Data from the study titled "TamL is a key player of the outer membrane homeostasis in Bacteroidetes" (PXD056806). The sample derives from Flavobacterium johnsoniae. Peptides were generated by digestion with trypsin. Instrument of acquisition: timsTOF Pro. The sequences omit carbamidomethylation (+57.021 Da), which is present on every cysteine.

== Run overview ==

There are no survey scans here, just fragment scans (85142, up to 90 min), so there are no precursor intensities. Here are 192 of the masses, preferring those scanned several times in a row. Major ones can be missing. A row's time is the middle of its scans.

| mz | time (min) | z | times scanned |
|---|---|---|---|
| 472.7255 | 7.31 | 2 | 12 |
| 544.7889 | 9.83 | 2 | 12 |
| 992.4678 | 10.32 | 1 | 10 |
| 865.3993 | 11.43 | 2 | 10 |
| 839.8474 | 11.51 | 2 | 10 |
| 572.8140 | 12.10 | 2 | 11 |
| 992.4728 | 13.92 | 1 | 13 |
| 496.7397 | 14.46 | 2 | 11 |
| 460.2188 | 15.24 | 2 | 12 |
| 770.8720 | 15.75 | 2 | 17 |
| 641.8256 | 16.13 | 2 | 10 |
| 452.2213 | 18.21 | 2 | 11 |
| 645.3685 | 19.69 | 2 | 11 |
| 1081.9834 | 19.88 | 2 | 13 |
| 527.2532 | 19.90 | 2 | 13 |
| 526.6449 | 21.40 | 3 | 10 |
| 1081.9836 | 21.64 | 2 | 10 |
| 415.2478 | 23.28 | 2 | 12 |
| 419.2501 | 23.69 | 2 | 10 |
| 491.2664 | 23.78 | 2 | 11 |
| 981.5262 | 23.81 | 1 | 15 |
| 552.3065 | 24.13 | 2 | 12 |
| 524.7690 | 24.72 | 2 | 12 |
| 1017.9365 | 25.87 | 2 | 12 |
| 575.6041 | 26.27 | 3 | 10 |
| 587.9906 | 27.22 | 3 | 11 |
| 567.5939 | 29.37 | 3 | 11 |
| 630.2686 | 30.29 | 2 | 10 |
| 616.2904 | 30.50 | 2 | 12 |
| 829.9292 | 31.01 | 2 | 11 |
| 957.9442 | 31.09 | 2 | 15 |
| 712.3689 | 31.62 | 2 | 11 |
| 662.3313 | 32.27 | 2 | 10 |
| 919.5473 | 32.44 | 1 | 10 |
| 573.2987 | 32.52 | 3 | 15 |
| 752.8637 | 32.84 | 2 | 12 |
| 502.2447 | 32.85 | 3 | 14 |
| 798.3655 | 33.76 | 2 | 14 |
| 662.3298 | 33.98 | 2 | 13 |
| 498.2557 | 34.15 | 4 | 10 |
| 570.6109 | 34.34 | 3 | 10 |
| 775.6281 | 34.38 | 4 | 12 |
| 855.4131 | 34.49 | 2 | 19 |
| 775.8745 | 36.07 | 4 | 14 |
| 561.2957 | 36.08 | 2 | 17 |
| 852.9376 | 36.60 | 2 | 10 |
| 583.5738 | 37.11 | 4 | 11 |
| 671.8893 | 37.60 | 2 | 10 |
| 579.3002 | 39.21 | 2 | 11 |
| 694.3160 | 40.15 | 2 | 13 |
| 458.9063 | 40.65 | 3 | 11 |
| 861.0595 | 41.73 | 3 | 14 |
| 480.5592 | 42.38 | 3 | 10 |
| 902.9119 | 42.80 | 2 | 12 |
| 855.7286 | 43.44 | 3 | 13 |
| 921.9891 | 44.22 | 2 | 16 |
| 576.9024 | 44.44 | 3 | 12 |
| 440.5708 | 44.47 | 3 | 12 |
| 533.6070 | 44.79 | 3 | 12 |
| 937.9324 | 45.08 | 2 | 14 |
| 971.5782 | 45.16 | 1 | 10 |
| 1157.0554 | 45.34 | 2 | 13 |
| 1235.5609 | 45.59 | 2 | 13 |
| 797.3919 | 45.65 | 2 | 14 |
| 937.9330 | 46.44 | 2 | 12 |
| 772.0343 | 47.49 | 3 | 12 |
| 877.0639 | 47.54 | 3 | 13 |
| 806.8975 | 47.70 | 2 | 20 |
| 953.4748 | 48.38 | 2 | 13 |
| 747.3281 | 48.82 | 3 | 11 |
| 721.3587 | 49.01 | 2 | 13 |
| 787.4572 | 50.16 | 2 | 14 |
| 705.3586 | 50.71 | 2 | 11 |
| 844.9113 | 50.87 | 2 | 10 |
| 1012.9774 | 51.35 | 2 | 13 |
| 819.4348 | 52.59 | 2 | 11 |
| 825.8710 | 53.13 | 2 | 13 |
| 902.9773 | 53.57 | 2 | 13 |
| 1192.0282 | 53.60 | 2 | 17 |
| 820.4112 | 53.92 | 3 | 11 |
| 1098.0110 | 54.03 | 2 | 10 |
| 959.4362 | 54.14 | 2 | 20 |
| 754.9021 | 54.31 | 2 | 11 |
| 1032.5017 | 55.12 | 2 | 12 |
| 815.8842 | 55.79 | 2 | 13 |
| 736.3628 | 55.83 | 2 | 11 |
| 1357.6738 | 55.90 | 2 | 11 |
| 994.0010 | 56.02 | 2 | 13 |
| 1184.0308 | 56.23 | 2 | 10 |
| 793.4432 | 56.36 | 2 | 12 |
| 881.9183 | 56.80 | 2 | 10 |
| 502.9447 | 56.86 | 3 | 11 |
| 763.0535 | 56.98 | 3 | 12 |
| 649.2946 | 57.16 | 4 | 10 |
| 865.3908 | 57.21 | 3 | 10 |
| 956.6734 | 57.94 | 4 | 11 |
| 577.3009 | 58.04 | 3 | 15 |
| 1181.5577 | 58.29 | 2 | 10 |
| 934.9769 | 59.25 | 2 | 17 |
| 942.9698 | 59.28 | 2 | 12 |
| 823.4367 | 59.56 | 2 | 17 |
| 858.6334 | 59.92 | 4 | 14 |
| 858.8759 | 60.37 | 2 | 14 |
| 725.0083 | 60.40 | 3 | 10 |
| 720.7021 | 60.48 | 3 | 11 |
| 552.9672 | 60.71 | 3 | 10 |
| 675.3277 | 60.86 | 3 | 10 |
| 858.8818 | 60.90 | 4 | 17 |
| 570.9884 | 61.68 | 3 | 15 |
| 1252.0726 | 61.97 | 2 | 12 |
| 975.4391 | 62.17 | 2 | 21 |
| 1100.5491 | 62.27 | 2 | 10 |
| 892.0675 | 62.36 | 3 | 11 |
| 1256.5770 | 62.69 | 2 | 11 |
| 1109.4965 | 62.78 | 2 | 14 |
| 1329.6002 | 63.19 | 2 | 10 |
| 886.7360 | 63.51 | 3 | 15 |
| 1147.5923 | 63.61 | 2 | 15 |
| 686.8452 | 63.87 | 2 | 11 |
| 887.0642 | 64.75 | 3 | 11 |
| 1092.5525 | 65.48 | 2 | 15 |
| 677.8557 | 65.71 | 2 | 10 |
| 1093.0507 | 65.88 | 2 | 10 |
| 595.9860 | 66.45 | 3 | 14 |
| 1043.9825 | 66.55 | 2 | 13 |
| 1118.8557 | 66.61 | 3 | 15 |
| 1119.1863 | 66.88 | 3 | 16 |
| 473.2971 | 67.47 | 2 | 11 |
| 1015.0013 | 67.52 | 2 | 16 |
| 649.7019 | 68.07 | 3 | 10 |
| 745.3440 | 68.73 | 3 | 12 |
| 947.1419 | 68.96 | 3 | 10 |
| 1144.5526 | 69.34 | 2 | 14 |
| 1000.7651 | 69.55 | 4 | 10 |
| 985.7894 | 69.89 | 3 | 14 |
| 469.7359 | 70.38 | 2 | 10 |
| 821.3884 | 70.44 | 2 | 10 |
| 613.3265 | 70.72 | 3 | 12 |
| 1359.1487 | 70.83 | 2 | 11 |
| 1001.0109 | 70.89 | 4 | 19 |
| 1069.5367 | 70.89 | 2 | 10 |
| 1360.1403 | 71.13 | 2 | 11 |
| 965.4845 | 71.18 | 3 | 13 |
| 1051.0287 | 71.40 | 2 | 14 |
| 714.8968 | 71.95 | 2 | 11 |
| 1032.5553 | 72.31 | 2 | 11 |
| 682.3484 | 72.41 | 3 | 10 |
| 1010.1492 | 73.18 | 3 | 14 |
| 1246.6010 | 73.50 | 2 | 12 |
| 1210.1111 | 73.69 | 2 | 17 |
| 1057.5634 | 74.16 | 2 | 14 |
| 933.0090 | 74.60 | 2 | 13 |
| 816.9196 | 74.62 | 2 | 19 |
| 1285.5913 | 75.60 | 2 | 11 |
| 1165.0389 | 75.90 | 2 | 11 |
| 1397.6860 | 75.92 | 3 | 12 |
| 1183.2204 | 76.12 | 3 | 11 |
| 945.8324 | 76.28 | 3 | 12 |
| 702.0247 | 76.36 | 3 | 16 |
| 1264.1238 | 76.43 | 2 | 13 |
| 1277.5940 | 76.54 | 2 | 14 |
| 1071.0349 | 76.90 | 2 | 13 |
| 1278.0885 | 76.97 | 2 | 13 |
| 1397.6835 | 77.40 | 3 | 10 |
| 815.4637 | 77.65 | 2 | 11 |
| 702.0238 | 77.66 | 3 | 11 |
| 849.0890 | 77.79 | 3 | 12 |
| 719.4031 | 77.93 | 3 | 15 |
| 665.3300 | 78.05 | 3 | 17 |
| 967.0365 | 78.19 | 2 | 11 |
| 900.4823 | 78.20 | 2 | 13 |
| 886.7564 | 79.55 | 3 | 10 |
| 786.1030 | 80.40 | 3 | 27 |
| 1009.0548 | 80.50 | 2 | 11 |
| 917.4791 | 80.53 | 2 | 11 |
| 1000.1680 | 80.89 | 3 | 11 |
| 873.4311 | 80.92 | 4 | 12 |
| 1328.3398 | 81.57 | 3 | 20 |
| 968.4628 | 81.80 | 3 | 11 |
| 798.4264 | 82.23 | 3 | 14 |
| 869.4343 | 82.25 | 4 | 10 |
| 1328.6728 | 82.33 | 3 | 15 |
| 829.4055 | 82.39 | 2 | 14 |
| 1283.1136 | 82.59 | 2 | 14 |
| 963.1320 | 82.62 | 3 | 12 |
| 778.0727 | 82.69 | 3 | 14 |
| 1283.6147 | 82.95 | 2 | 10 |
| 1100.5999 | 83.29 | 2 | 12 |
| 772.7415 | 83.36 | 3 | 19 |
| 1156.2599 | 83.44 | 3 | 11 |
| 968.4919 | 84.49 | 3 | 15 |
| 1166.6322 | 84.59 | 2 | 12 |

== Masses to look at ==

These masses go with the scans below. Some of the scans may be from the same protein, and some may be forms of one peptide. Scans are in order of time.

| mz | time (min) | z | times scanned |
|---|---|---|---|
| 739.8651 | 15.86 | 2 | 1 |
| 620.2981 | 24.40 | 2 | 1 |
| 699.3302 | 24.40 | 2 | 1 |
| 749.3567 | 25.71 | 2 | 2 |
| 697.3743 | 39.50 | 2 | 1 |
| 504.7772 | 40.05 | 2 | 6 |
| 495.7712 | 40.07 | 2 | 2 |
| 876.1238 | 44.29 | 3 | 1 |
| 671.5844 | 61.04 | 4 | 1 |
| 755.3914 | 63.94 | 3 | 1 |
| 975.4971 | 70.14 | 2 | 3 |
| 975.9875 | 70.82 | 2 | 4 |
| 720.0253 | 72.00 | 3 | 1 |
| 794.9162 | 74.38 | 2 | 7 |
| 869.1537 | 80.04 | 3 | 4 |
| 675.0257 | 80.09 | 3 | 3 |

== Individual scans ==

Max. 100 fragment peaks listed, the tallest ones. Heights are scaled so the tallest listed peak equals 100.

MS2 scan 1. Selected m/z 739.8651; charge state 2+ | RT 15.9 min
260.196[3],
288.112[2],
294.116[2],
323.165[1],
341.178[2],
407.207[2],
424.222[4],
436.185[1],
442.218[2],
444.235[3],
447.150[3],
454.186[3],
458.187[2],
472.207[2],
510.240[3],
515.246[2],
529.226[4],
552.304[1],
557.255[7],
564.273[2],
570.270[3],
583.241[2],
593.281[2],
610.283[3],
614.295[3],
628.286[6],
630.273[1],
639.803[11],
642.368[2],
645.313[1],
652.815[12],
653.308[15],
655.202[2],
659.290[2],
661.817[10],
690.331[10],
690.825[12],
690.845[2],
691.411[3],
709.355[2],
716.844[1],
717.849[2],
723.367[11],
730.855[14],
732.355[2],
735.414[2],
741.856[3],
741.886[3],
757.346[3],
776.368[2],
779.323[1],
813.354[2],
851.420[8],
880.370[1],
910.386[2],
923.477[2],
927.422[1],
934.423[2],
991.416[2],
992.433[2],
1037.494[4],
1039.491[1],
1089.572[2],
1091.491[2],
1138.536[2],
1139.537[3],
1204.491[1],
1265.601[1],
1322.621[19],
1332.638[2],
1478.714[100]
Candidate: VGT[-18.0106]TTDAQGNYEIK
Probability correct: 0.45
Lower-ranked matches: VGTT[-18.0106]TDAQGNYEIK 0.45
Interpreted peaks (best match): y2 (260.196) | b4 (341.178) | b5-H2O (424.222) | y9-H2O++ (510.240) | y4 (552.304) | b6 (557.255) | b7-H2O (610.283) | b7 (628.286) | y12-H2O++ (652.815) | y12-NH3++ (653.308) | y12++ (661.817) | y13++ (690.331) | y6 (723.367) | parent-H2O++ (730.855) | y7 (851.420) | b10-NH3 (910.386) | b10 (927.422) | y9 (1037.494) | y10 (1138.536) | y12 (1322.621) | parent (1478.714)

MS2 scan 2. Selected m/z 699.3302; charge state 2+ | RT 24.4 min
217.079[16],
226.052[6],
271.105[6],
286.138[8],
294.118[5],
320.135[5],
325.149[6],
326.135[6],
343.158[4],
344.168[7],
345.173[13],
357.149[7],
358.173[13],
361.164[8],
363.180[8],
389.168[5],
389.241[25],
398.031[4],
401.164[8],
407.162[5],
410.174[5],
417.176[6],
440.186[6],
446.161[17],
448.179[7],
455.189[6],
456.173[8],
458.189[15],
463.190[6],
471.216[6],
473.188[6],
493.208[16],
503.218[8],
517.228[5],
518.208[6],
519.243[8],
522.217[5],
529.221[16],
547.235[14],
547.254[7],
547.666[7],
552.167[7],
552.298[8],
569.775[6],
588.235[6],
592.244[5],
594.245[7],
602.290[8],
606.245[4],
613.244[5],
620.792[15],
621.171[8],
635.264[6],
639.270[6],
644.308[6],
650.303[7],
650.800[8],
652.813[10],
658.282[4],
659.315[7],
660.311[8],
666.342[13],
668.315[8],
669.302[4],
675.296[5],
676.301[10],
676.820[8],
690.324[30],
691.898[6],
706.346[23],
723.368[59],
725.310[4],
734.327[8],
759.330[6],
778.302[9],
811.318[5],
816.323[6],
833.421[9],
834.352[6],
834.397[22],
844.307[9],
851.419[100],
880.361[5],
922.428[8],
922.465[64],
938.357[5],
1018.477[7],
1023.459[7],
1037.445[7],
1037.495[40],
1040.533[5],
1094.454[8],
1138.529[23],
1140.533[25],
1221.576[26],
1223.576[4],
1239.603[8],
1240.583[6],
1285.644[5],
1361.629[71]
Candidate: GTTTDAQGNYEIK
Probability correct: 0.99
Interpreted peaks: b4-H2O (343.158) | TTDA internal (389.168) | y3 (389.241) | b5-H2O (458.189) | y9++ (519.243) | b6-H2O (529.221) | b6 (547.235) | y4 (552.298) | y10++ (569.775) | y5 (666.342) | b7 (675.296) | parent-H2O++ (690.324) | y6-NH3 (706.346) | y6 (723.368) | y7-H2O (833.421) | y7-NH3 (834.397) | y7 (851.419) | y8 (922.465) | y9 (1037.495) | y10 (1138.529) | y11-H2O (1221.576) | y11 (1239.603)

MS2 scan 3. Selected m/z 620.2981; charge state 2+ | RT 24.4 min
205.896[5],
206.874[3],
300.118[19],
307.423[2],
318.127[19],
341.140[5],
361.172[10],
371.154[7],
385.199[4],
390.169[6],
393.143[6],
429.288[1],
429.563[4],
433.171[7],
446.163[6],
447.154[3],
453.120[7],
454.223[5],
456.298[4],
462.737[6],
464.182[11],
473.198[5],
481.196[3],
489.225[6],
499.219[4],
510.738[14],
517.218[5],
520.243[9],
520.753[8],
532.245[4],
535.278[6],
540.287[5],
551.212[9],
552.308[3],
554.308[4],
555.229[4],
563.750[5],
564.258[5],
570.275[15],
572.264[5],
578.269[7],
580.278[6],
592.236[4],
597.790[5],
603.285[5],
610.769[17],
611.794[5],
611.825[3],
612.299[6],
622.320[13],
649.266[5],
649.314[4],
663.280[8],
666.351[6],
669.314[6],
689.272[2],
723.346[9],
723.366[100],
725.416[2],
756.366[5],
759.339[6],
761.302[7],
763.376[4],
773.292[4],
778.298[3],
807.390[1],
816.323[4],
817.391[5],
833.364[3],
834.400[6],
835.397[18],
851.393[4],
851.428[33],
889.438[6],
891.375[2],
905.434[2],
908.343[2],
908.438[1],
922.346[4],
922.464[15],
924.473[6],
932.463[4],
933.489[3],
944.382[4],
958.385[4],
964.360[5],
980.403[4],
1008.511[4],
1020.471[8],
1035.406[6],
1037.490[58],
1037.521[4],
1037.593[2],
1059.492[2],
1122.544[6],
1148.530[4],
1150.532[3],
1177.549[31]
Relative to scan 2, this peptide measures about 158.06 Da lighter. The peaks in common include that scan's y4, y5, y6, y7, y8 and y9.
Candidate: TTDAQGNYEIK
Probability correct: 0.99
Interpreted peaks: b3-H2O (300.118) | b3 (318.127) | b4-H2O (371.154) | b5-H2O (499.219) | y9-NH3++ (510.738) | b5 (517.218) | NYEI internal (520.243) | y4-NH3 (535.278) | y4 (552.308) | parent-NH3++ (611.794) | parent-NH3++ isotope (612.299) | y5-NH3 (649.314) | y5 (666.351) | y6 (723.366) | y7-NH3 (834.400) | y7 (851.428) | y8-NH3 (905.434) | y8 (922.464) | b9 (980.403) | y9-NH3 (1020.471) | y9 (1037.490)

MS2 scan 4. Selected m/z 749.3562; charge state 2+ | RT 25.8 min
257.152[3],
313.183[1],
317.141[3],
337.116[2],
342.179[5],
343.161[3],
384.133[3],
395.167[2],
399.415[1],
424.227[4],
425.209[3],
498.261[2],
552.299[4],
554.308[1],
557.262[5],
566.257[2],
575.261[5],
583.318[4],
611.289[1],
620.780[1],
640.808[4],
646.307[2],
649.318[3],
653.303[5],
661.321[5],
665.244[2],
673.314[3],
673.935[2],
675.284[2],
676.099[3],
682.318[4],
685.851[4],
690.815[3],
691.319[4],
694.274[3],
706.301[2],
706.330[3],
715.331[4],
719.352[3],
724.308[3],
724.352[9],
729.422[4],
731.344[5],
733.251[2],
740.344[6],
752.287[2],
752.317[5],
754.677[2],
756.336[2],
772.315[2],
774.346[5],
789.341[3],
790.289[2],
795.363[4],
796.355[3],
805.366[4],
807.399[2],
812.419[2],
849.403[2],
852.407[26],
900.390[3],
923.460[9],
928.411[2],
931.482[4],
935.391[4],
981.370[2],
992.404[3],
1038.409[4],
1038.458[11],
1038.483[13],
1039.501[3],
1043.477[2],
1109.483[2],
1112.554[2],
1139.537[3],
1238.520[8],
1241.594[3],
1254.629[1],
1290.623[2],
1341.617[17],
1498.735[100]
Candidate: VGTTTDAQGN[+0.9840]YEIK
Probability correct: 0.95
Interpreted peaks: y4 (552.299) | b6-H2O (557.262) | b6 (575.261) | y11++ (620.780) | b7 (646.307) | y5-H2O (649.318) | y13-H2O++ (690.815) | y13-NH3++ (691.319) | y6-H2O (706.330) | y6 (724.352) | parent-H2O++ (740.344) | y7 (852.407) | y8 (923.460) | b10-H2O (928.411) | y9 (1038.483) | b11 (1109.483) | y10 (1139.537) | b12 (1238.520) | y12 (1341.617)

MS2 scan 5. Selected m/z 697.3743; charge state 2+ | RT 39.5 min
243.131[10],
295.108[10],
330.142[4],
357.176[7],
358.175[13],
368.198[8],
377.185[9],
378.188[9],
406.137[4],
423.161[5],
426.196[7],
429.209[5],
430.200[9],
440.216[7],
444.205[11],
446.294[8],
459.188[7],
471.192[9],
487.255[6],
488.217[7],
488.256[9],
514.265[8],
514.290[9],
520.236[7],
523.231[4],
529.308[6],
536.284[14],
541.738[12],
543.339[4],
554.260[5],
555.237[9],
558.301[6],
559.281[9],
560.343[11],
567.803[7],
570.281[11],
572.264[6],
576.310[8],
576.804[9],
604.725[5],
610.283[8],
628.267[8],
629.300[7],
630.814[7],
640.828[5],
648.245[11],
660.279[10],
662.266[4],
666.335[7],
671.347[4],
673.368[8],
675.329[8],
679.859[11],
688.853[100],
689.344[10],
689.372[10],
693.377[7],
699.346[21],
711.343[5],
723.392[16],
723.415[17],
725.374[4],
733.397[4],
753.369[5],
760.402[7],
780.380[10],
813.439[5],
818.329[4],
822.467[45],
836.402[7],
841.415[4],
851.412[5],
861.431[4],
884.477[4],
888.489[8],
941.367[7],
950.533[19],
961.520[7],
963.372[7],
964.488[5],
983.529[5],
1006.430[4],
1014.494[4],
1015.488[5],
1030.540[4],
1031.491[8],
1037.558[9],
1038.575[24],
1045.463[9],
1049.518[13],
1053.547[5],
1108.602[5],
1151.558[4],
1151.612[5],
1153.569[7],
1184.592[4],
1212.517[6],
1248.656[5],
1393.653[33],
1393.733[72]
Candidate: LENSQVYNVVTK
Probability correct: 0.99
Interpreted peaks: b2 (243.131) | NSQ internal (330.142) | b3 (357.176) | b4-H2O (426.196) | NSQV internal (429.209) | b4 (444.205) | y4 (446.294) | b5-H2O (554.260) | b5-NH3 (555.237) | y5 (560.343) | y10-NH3++ (567.803) | b5 (572.264) | y10++ (576.310) | y11++ (640.828) | b6 (671.347) | parent-NH3++ (688.853) | y6 (723.415) | y7 (822.467) | y8 (950.533) | y9 (1037.558) | y10 (1151.612) | parent (1393.733)

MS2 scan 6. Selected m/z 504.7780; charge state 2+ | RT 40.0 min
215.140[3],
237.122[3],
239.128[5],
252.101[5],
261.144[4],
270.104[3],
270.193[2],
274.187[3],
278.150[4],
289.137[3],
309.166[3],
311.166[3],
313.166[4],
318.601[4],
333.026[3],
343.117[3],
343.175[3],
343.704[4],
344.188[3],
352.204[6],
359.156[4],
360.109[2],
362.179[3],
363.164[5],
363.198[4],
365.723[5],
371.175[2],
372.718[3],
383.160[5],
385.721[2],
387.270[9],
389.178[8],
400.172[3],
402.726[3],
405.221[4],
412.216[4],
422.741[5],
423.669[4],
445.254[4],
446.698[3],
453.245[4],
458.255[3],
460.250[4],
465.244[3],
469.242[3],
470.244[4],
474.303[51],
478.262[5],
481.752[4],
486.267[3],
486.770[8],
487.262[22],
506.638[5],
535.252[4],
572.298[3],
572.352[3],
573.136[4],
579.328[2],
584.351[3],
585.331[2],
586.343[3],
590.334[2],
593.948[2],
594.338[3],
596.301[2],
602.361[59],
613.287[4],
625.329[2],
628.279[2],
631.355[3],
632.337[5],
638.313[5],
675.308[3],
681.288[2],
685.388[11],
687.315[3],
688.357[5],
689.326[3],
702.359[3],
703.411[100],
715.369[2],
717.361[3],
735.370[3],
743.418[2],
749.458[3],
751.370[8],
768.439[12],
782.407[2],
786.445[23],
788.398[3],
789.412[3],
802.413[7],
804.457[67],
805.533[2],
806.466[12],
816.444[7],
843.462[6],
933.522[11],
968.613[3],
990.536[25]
Candidate: GFTTQSLVR
Probability correct: 0.99
Interpreted peaks: y2 (274.187) | a3 (278.150) | y6++ (352.204) | y3 (387.270) | b4-H2O (389.178) | y7++ (402.726) | y4 (474.303) | b5 (535.252) | y5-H2O (584.351) | y5-NH3 (585.331) | y5 (602.361) | y6-H2O (685.388) | y6 (703.411) | b7-H2O (717.361) | b7 (735.370) | y7-H2O (786.445) | y7 (804.457) | y8-H2O (933.522)

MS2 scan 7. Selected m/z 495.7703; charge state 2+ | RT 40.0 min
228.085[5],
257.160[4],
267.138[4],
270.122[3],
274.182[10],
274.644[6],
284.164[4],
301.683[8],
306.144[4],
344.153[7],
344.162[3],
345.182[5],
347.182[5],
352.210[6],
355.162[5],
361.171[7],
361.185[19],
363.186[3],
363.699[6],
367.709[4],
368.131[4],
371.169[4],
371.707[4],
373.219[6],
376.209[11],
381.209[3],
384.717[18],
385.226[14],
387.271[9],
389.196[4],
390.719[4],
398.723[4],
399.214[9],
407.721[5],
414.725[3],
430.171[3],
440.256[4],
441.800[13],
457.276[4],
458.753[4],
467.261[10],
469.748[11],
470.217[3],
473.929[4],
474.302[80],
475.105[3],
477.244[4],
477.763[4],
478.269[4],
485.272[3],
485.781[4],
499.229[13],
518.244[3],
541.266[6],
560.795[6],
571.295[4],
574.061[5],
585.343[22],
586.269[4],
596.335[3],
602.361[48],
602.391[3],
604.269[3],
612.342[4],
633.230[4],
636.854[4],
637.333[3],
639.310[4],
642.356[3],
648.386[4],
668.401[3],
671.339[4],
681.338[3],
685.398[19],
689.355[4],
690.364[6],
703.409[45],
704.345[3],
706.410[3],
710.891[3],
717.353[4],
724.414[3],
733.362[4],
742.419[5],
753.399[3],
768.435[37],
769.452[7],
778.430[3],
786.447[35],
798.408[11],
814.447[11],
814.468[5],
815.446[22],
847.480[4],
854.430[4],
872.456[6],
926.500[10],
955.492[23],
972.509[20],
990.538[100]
Against scan 6, the neutral mass is about 18.02 Da lighter. Recurring here: that scan's y2, y3, y4, y5, y6 and y6++. Shifted by that mass: that scan's b7 to 717.353, y7 to 786.447.
Candidate: GFT[-18.0106]TQSLVR
Probability correct: 0.85
Lower-ranked matches: another sequence or form 0.15
Interpreted peaks: y2-NH3 (257.160) | b3-H2O (270.122) | y2 (274.182) | y5++ (301.683) | y6++ (352.210) | b4-H2O (371.169) | y7-H2O++ (384.717) | y3 (387.271) | y4-NH3 (457.276) | y8-NH3++ (458.753) | y8++ (467.261) | y4 (474.302) | b5-H2O (499.229) | y5-NH3 (585.343) | b6-H2O (586.269) | y5 (602.361) | b6 (604.269) | y6-H2O (685.398) | y6 (703.409) | b7 (717.353) | y7-H2O (768.435) | y7 (786.447) | b8-H2O (798.408) | parent (990.538)

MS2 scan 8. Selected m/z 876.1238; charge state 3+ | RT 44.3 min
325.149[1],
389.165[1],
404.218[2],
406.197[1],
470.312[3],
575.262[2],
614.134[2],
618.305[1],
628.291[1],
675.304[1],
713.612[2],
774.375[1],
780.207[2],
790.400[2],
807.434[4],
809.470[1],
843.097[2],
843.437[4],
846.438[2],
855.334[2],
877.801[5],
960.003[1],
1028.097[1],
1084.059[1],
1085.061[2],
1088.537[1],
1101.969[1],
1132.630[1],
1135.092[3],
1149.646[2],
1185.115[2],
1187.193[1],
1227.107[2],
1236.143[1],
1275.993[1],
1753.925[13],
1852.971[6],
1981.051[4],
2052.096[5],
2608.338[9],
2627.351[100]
Relative to scan 4, the neutral mass is about 1128.65 Da heavier. Recurring here: that scan's b6. Moved by the same mass, divided by the ion's charge: that scan's y6 to 1852.971 (y16 here), y7 to 1981.051 (y17 here), y8 to 2052.096 (y18 here), y11++ to 1185.115 (y21++ here).
Candidate: VGTTTDAQGNYEIKNVKPGTYTIR
Probability correct: 0.90
Interpreted peaks: y7++ (404.218) | b6 (575.262) | b7-H2O (628.291) | b8 (774.375) | y7-NH3 (790.400) | y7 (807.434) | y23+++ (843.097) | y23+++ isotope (843.437) | y19++ (1084.059) | y21++ (1185.115) | y22-NH3++ (1227.107) | y16 (1852.971) | y17 (1981.051) | y18 (2052.096)

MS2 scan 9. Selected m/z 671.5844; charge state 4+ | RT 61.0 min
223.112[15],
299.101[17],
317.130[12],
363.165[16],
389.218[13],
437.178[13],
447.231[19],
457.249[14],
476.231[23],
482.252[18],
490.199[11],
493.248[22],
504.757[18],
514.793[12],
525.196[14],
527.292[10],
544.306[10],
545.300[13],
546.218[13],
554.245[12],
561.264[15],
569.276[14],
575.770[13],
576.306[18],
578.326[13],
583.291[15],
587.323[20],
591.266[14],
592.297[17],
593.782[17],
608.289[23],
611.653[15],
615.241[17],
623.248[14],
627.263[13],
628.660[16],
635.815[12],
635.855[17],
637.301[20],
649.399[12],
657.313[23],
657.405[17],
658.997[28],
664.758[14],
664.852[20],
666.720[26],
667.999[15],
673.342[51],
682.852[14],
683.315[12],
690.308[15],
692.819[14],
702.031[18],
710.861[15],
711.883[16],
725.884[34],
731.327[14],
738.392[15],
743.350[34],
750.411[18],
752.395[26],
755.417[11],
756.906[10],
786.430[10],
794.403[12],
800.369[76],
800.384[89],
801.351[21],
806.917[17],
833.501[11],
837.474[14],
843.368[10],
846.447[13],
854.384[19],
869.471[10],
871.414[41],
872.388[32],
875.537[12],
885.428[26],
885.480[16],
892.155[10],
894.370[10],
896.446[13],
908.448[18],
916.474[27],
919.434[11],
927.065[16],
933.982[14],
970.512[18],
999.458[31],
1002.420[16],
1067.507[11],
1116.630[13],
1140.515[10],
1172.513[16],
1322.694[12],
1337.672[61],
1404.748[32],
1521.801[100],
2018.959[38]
Candidate: VTKKPYETFGGEIAYQAGSYGFNR
Probability correct: 0.90
Interpreted peaks: y6-H2O++ (363.165) | KPY internal (389.218) | y4-NH3 (476.231) | y4 (493.248) | b10++ (576.306) | y11-H2O++ (608.289) | b17+++ (628.660) | b13++ (725.884) | y6 (743.350) | b14-H2O++ (752.395) | y7 (800.369) | y8-NH3 (854.384) | y8 (871.414) | y17++ (919.434) | b17-NH3++ (933.982) | y9 (999.458) | b12 (1337.672) | b14 (1521.801)

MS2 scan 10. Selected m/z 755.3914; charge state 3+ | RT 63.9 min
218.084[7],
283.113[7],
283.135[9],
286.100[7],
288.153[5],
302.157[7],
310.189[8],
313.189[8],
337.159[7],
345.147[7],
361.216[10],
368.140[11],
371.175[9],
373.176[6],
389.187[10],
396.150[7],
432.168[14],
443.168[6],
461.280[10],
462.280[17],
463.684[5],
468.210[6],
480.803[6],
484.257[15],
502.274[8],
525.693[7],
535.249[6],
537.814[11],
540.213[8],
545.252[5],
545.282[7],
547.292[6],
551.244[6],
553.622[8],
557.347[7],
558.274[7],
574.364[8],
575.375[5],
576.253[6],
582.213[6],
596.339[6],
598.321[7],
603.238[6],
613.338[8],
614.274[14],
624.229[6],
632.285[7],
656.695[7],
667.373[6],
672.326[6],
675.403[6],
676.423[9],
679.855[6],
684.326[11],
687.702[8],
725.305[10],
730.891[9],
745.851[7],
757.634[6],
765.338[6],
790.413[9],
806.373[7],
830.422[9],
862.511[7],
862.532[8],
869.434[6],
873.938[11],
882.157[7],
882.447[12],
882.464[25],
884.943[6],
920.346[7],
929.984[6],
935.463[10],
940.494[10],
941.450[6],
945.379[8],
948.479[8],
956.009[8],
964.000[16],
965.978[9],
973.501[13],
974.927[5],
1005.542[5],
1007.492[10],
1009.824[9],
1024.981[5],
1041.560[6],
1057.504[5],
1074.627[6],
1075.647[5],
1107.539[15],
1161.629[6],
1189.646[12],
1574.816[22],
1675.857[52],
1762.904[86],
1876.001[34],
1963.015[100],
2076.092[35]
Candidate: GMISLSTNEAADNVSVTLKGTR
Probability correct: 0.99
Interpreted peaks: b3 (302.157) | b4-H2O (371.175) | b4 (389.187) | y4 (461.280) | y9++ (480.803) | b5-H2O (484.257) | b5 (502.274) | y10++ (537.814) | y5-NH3 (557.347) | y5 (574.364) | b7-H2O (672.326) | y6 (675.403) | y14++ (730.891) | y18-NH3++ (929.984) | y19-NH3++ (973.501) | b11-H2O (1057.504) | y10 (1074.627) | y11 (1189.646) | y15 (1574.816) | y16 (1675.857) | y17 (1762.904) | y18 (1876.001) | y19 (1963.015) | y20 (2076.092)

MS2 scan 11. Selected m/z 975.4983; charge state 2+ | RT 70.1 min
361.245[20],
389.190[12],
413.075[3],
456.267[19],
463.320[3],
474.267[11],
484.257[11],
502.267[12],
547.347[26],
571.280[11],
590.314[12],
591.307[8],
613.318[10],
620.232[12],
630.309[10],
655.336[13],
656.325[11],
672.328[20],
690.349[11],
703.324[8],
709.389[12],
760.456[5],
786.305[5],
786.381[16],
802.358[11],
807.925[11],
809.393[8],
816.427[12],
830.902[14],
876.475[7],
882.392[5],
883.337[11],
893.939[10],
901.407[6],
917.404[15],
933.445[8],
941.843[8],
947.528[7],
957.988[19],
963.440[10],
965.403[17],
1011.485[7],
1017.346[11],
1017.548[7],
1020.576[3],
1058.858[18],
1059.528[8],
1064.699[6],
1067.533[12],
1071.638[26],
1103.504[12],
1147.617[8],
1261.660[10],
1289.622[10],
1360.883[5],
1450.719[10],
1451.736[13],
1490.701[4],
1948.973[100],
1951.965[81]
Relative to scan 10, the neutral mass is about 314.17 Da lighter. The peaks in common include scan 10's b4 and b5. Moved by the same mass: that scan's y10 to 760.456 (y7 here).
Candidate: GMISLSTNEAADNVSVTLK
Probability correct: 0.90
Interpreted peaks: y3 (361.245) | b4 (389.190) | b5-H2O (484.257) | b5 (502.267) | y5 (547.347) | b6-H2O (571.280) | b7-H2O (672.328) | b7 (690.349) | y7 (760.456) | b8-H2O (786.381) | b9 (933.445) | y10 (1017.548) | b15 (1490.701)

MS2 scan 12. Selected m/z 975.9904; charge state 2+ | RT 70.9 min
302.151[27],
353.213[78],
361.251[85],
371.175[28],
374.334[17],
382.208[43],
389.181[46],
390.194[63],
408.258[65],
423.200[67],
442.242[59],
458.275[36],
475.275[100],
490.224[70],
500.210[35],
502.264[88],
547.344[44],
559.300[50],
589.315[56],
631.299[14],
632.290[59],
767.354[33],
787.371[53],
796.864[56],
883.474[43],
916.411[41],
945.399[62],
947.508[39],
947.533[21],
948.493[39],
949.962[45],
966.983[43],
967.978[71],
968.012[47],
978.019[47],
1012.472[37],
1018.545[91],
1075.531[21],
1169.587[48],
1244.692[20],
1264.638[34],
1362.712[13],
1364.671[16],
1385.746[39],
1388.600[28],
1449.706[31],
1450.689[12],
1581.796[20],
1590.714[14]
Compared with scan 11, this peptide measures about 0.98 Da heavier. Recurring here: scan 11's b4, b5, y3 and y5. Shifted by that mass: that scan's y10 to 1018.545.
Candidate: GMISLSTNEAADN[+0.9840]VSVTLK
Probability correct: 0.75
Lower-ranked matches: another sequence or form 0.25
Interpreted peaks: b3 (302.151) | y3 (361.251) | b4-H2O (371.175) | b4 (389.181) | b5 (502.264) | y5 (547.344) | b8-NH3 (787.371) | b9-NH3 (916.411) | y9 (947.508) | parent-H2O++ (966.983) | y10 (1018.545) | y14 (1449.706) | b16 (1590.714)

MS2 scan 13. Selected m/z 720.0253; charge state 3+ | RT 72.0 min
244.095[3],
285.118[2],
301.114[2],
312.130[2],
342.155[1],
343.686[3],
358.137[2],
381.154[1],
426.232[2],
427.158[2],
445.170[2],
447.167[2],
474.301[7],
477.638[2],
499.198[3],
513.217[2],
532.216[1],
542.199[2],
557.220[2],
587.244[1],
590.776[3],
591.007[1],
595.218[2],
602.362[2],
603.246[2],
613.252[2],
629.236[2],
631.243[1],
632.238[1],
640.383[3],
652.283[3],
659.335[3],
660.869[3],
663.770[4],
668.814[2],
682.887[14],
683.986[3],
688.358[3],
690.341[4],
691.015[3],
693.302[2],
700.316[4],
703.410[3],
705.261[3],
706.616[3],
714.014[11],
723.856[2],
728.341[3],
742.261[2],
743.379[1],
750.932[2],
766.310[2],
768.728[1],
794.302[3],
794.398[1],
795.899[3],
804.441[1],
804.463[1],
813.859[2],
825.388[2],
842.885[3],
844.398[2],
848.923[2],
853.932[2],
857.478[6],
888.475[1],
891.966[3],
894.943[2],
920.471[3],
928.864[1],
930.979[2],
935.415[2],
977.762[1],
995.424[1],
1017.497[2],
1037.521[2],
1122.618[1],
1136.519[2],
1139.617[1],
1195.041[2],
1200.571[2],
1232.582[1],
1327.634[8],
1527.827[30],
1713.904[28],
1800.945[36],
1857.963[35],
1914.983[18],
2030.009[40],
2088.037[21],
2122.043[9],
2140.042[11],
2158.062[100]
Relative to scan 6, the neutral mass is about 1149.51 Da heavier. The peaks in common include that scan's y4, y5, y6 and y7.
Candidate: AGDGGSWYSLRGFTTQSLVR
Probability correct: 0.99
Interpreted peaks: b3 (244.095) | b4 (301.114) | b5 (358.137) | b6-H2O (427.158) | b6 (445.170) | y4 (474.301) | y5 (602.362) | b7 (631.243) | b13-H2O++ (668.814) | y12++ (682.887) | y6 (703.410) | parent-H2O+++ (714.014) | b14++ (728.341) | a8 (766.310) | b8 (794.302) | y7 (804.463) | b16++ (842.885) | y15-H2O++ (891.966) | y16-H2O++ (920.471) | y13 (1527.827) | y14 (1713.904) | y15 (1800.945) | y16 (1857.963) | y17 (1914.983) | y18 (2030.009) | parent (2158.062)

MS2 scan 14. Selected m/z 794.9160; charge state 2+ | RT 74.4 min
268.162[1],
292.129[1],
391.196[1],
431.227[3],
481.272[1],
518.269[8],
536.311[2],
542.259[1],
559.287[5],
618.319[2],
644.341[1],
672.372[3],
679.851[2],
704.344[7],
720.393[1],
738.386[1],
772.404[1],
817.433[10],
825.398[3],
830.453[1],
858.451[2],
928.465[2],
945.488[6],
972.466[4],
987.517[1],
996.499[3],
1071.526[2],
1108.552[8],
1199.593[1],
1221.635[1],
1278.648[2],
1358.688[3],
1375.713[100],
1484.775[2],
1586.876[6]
Candidate: NVPGLYQLWGATNR
Probability correct: 0.99
Interpreted peaks: YQ internal (292.129) | PGLY internal (431.227) | b5 (481.272) | y5 (518.269) | PGLYQ internal (559.287) | b6 (644.341) | PGLYQL internal (672.372) | y12-NH3++ (679.851) | y6 (704.344) | b7 (772.404) | y7 (817.433) | y8-NH3 (928.465) | y8 (945.488) | y9 (1108.552) | y10 (1221.635) | y11 (1278.648) | y12-NH3 (1358.688) | y12 (1375.713)

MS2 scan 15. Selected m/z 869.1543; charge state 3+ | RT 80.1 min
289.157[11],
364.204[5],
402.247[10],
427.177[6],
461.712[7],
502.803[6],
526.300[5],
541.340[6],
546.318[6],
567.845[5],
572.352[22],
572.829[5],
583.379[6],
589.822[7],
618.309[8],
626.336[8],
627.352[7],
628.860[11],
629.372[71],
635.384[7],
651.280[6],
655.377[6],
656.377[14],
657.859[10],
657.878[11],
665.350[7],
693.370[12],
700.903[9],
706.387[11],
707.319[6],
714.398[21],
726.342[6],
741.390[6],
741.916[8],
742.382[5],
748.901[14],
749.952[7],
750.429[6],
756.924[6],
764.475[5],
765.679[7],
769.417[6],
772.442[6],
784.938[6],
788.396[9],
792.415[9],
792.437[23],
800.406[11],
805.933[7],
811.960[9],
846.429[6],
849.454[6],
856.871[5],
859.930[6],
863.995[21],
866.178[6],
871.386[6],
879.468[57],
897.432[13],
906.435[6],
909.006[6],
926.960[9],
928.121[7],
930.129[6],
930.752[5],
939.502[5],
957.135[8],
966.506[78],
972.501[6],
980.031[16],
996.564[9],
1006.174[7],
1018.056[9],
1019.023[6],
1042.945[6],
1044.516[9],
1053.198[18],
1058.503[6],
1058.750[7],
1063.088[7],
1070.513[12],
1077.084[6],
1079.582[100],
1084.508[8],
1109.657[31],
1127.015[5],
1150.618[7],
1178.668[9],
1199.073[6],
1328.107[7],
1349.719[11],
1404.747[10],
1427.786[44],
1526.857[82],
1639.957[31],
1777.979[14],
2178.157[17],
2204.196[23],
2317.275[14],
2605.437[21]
Candidate: IEVIKGPSATLFGNVLSSYGGLINR
Probability correct: 0.99
Interpreted peaks: y2 (289.157) | y3 (402.247) | b11-H2O++ (546.318) | y5 (572.352) | b5 (583.379) | y11++ (589.822) | b12++ (628.860) | y6 (629.372) | b14++ (714.398) | y14++ (748.901) | y7 (792.437) | b16-NH3++ (811.960) | b17++ (863.995) | y8 (879.468) | y9 (966.506) | b19-H2O++ (980.031) | b10 (996.564) | y10 (1079.582) | b11 (1109.657) | b23-NH3++ (1150.618) | y11 (1178.668) | y13 (1349.719) | b14 (1427.786) | b15 (1526.857) | b16 (1639.957) | b22 (2204.196) | b23 (2317.275) | parent (2605.437)

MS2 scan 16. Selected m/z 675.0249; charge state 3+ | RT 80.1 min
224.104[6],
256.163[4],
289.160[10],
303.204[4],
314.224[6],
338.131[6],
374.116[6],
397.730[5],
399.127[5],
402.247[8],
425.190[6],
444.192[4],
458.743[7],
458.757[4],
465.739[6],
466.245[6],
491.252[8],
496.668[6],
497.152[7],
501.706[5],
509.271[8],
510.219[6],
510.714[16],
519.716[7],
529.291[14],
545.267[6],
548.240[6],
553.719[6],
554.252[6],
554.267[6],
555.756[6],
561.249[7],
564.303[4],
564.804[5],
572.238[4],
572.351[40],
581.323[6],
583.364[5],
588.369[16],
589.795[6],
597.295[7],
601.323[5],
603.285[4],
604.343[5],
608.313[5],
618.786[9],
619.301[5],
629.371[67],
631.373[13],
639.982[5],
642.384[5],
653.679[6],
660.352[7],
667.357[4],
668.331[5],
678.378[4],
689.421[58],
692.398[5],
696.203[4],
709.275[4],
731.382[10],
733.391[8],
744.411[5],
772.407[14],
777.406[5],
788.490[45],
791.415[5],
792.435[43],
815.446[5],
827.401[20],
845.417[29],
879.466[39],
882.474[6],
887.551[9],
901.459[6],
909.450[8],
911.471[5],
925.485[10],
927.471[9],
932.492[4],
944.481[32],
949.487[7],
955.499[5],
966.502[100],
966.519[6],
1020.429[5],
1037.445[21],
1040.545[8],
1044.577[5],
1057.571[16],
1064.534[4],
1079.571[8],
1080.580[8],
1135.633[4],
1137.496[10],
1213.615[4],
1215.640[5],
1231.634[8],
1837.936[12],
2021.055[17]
Relative to scan 15, this peptide measures about 582.39 Da lighter. Recurring here: scan 15's y2, y3, y5, y6, y7, y8, y9 and y10. Shifted by that mass: scan 15's b14 to 845.417 (b9 here), b15 to 944.481 (b10 here), b16 to 1057.571 (b11 here).
Candidate: GPSATLFGNVLSSYGGLINR
Probability correct: 0.99
Interpreted peaks: b3-H2O (224.104) | y2 (289.160) | y3 (402.247) | b6-H2O (509.271) | y5 (572.351) | y11-NH3++ (581.323) | y6 (629.371) | b8 (731.382) | y7 (792.435) | b9-H2O (827.401) | b9 (845.417) | y8 (879.466) | y17-H2O++ (882.474) | b10-NH3 (927.471) | b10 (944.481) | y9-NH3 (949.487) | y9 (966.502) | b11-NH3 (1040.545) | b11 (1057.571) | y10 (1079.571) | y10 isotope (1080.580) | b13-H2O (1213.615) | b13 (1231.634)

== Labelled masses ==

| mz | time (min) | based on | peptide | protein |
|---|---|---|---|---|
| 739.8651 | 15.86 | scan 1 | VGT[-18.0106]TTDAQGNYEIK (site uncertain) | TonB-dependent siderophore receptor (A5FC34) |
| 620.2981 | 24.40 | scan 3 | TTDAQGNYEIK | TonB-dependent siderophore receptor (A5FC34) |
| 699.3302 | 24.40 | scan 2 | GTTTDAQGNYEIK | TonB-dependent siderophore receptor (A5FC34) |
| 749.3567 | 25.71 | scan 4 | VGTTTDAQGN[+0.9840]YEIK | TonB-dependent siderophore receptor (A5FC34) |
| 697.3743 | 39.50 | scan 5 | LENSQVYNVVTK | TonB-dependent siderophore receptor (A5FC34) |
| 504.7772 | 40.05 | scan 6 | GFTTQSLVR | TonB-dependent siderophore receptor (A5FC34) |
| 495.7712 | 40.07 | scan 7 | GFT[-18.0106]TQSLVR | TonB-dependent siderophore receptor (A5FC34) |
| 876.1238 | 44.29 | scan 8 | VGTTTDAQGNYEIKNVKPGTYTIR | TonB-dependent siderophore receptor (A5FC34) |
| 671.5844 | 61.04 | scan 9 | VTKKPYETFGGEIAYQAGSYGFNR | TonB-dependent siderophore receptor (A5FC34) |
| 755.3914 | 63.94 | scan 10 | GMISLSTNEAADNVSVTLKGTR | TonB-dependent siderophore receptor (A5FC34) |
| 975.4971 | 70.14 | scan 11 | GMISLSTNEAADNVSVTLK | TonB-dependent siderophore receptor (A5FC34) |
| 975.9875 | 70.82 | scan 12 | GMISLSTNEAADN[+0.9840]VSVTLK (uncertain) | TonB-dependent siderophore receptor (A5FC34), if the peptide is right |
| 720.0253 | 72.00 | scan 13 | AGDGGSWYSLRGFTTQSLVR | TonB-dependent siderophore receptor (A5FC34) |
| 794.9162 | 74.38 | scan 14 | NVPGLYQLWGATNR | TonB-dependent siderophore receptor (A5FC34) |
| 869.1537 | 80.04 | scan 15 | IEVIKGPSATLFGNVLSSYGGLINR | TonB-dependent siderophore receptor (A5FC34) |
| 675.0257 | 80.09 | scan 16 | GPSATLFGNVLSSYGGLINR | TonB-dependent siderophore receptor (A5FC34) |

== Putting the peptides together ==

- Scans 1, 2, 3, 4, 5, 6, 7, 8, 9, 10, 11, 13, 14, 15 and 16: 13 peptides of TonB-dependent siderophore receptor (Fjoh_4221, A5FC34). These scans cover residues 31-76, 138-149, 166-199 and 218-266 of its 795 residues. Scan 12 may belong here too.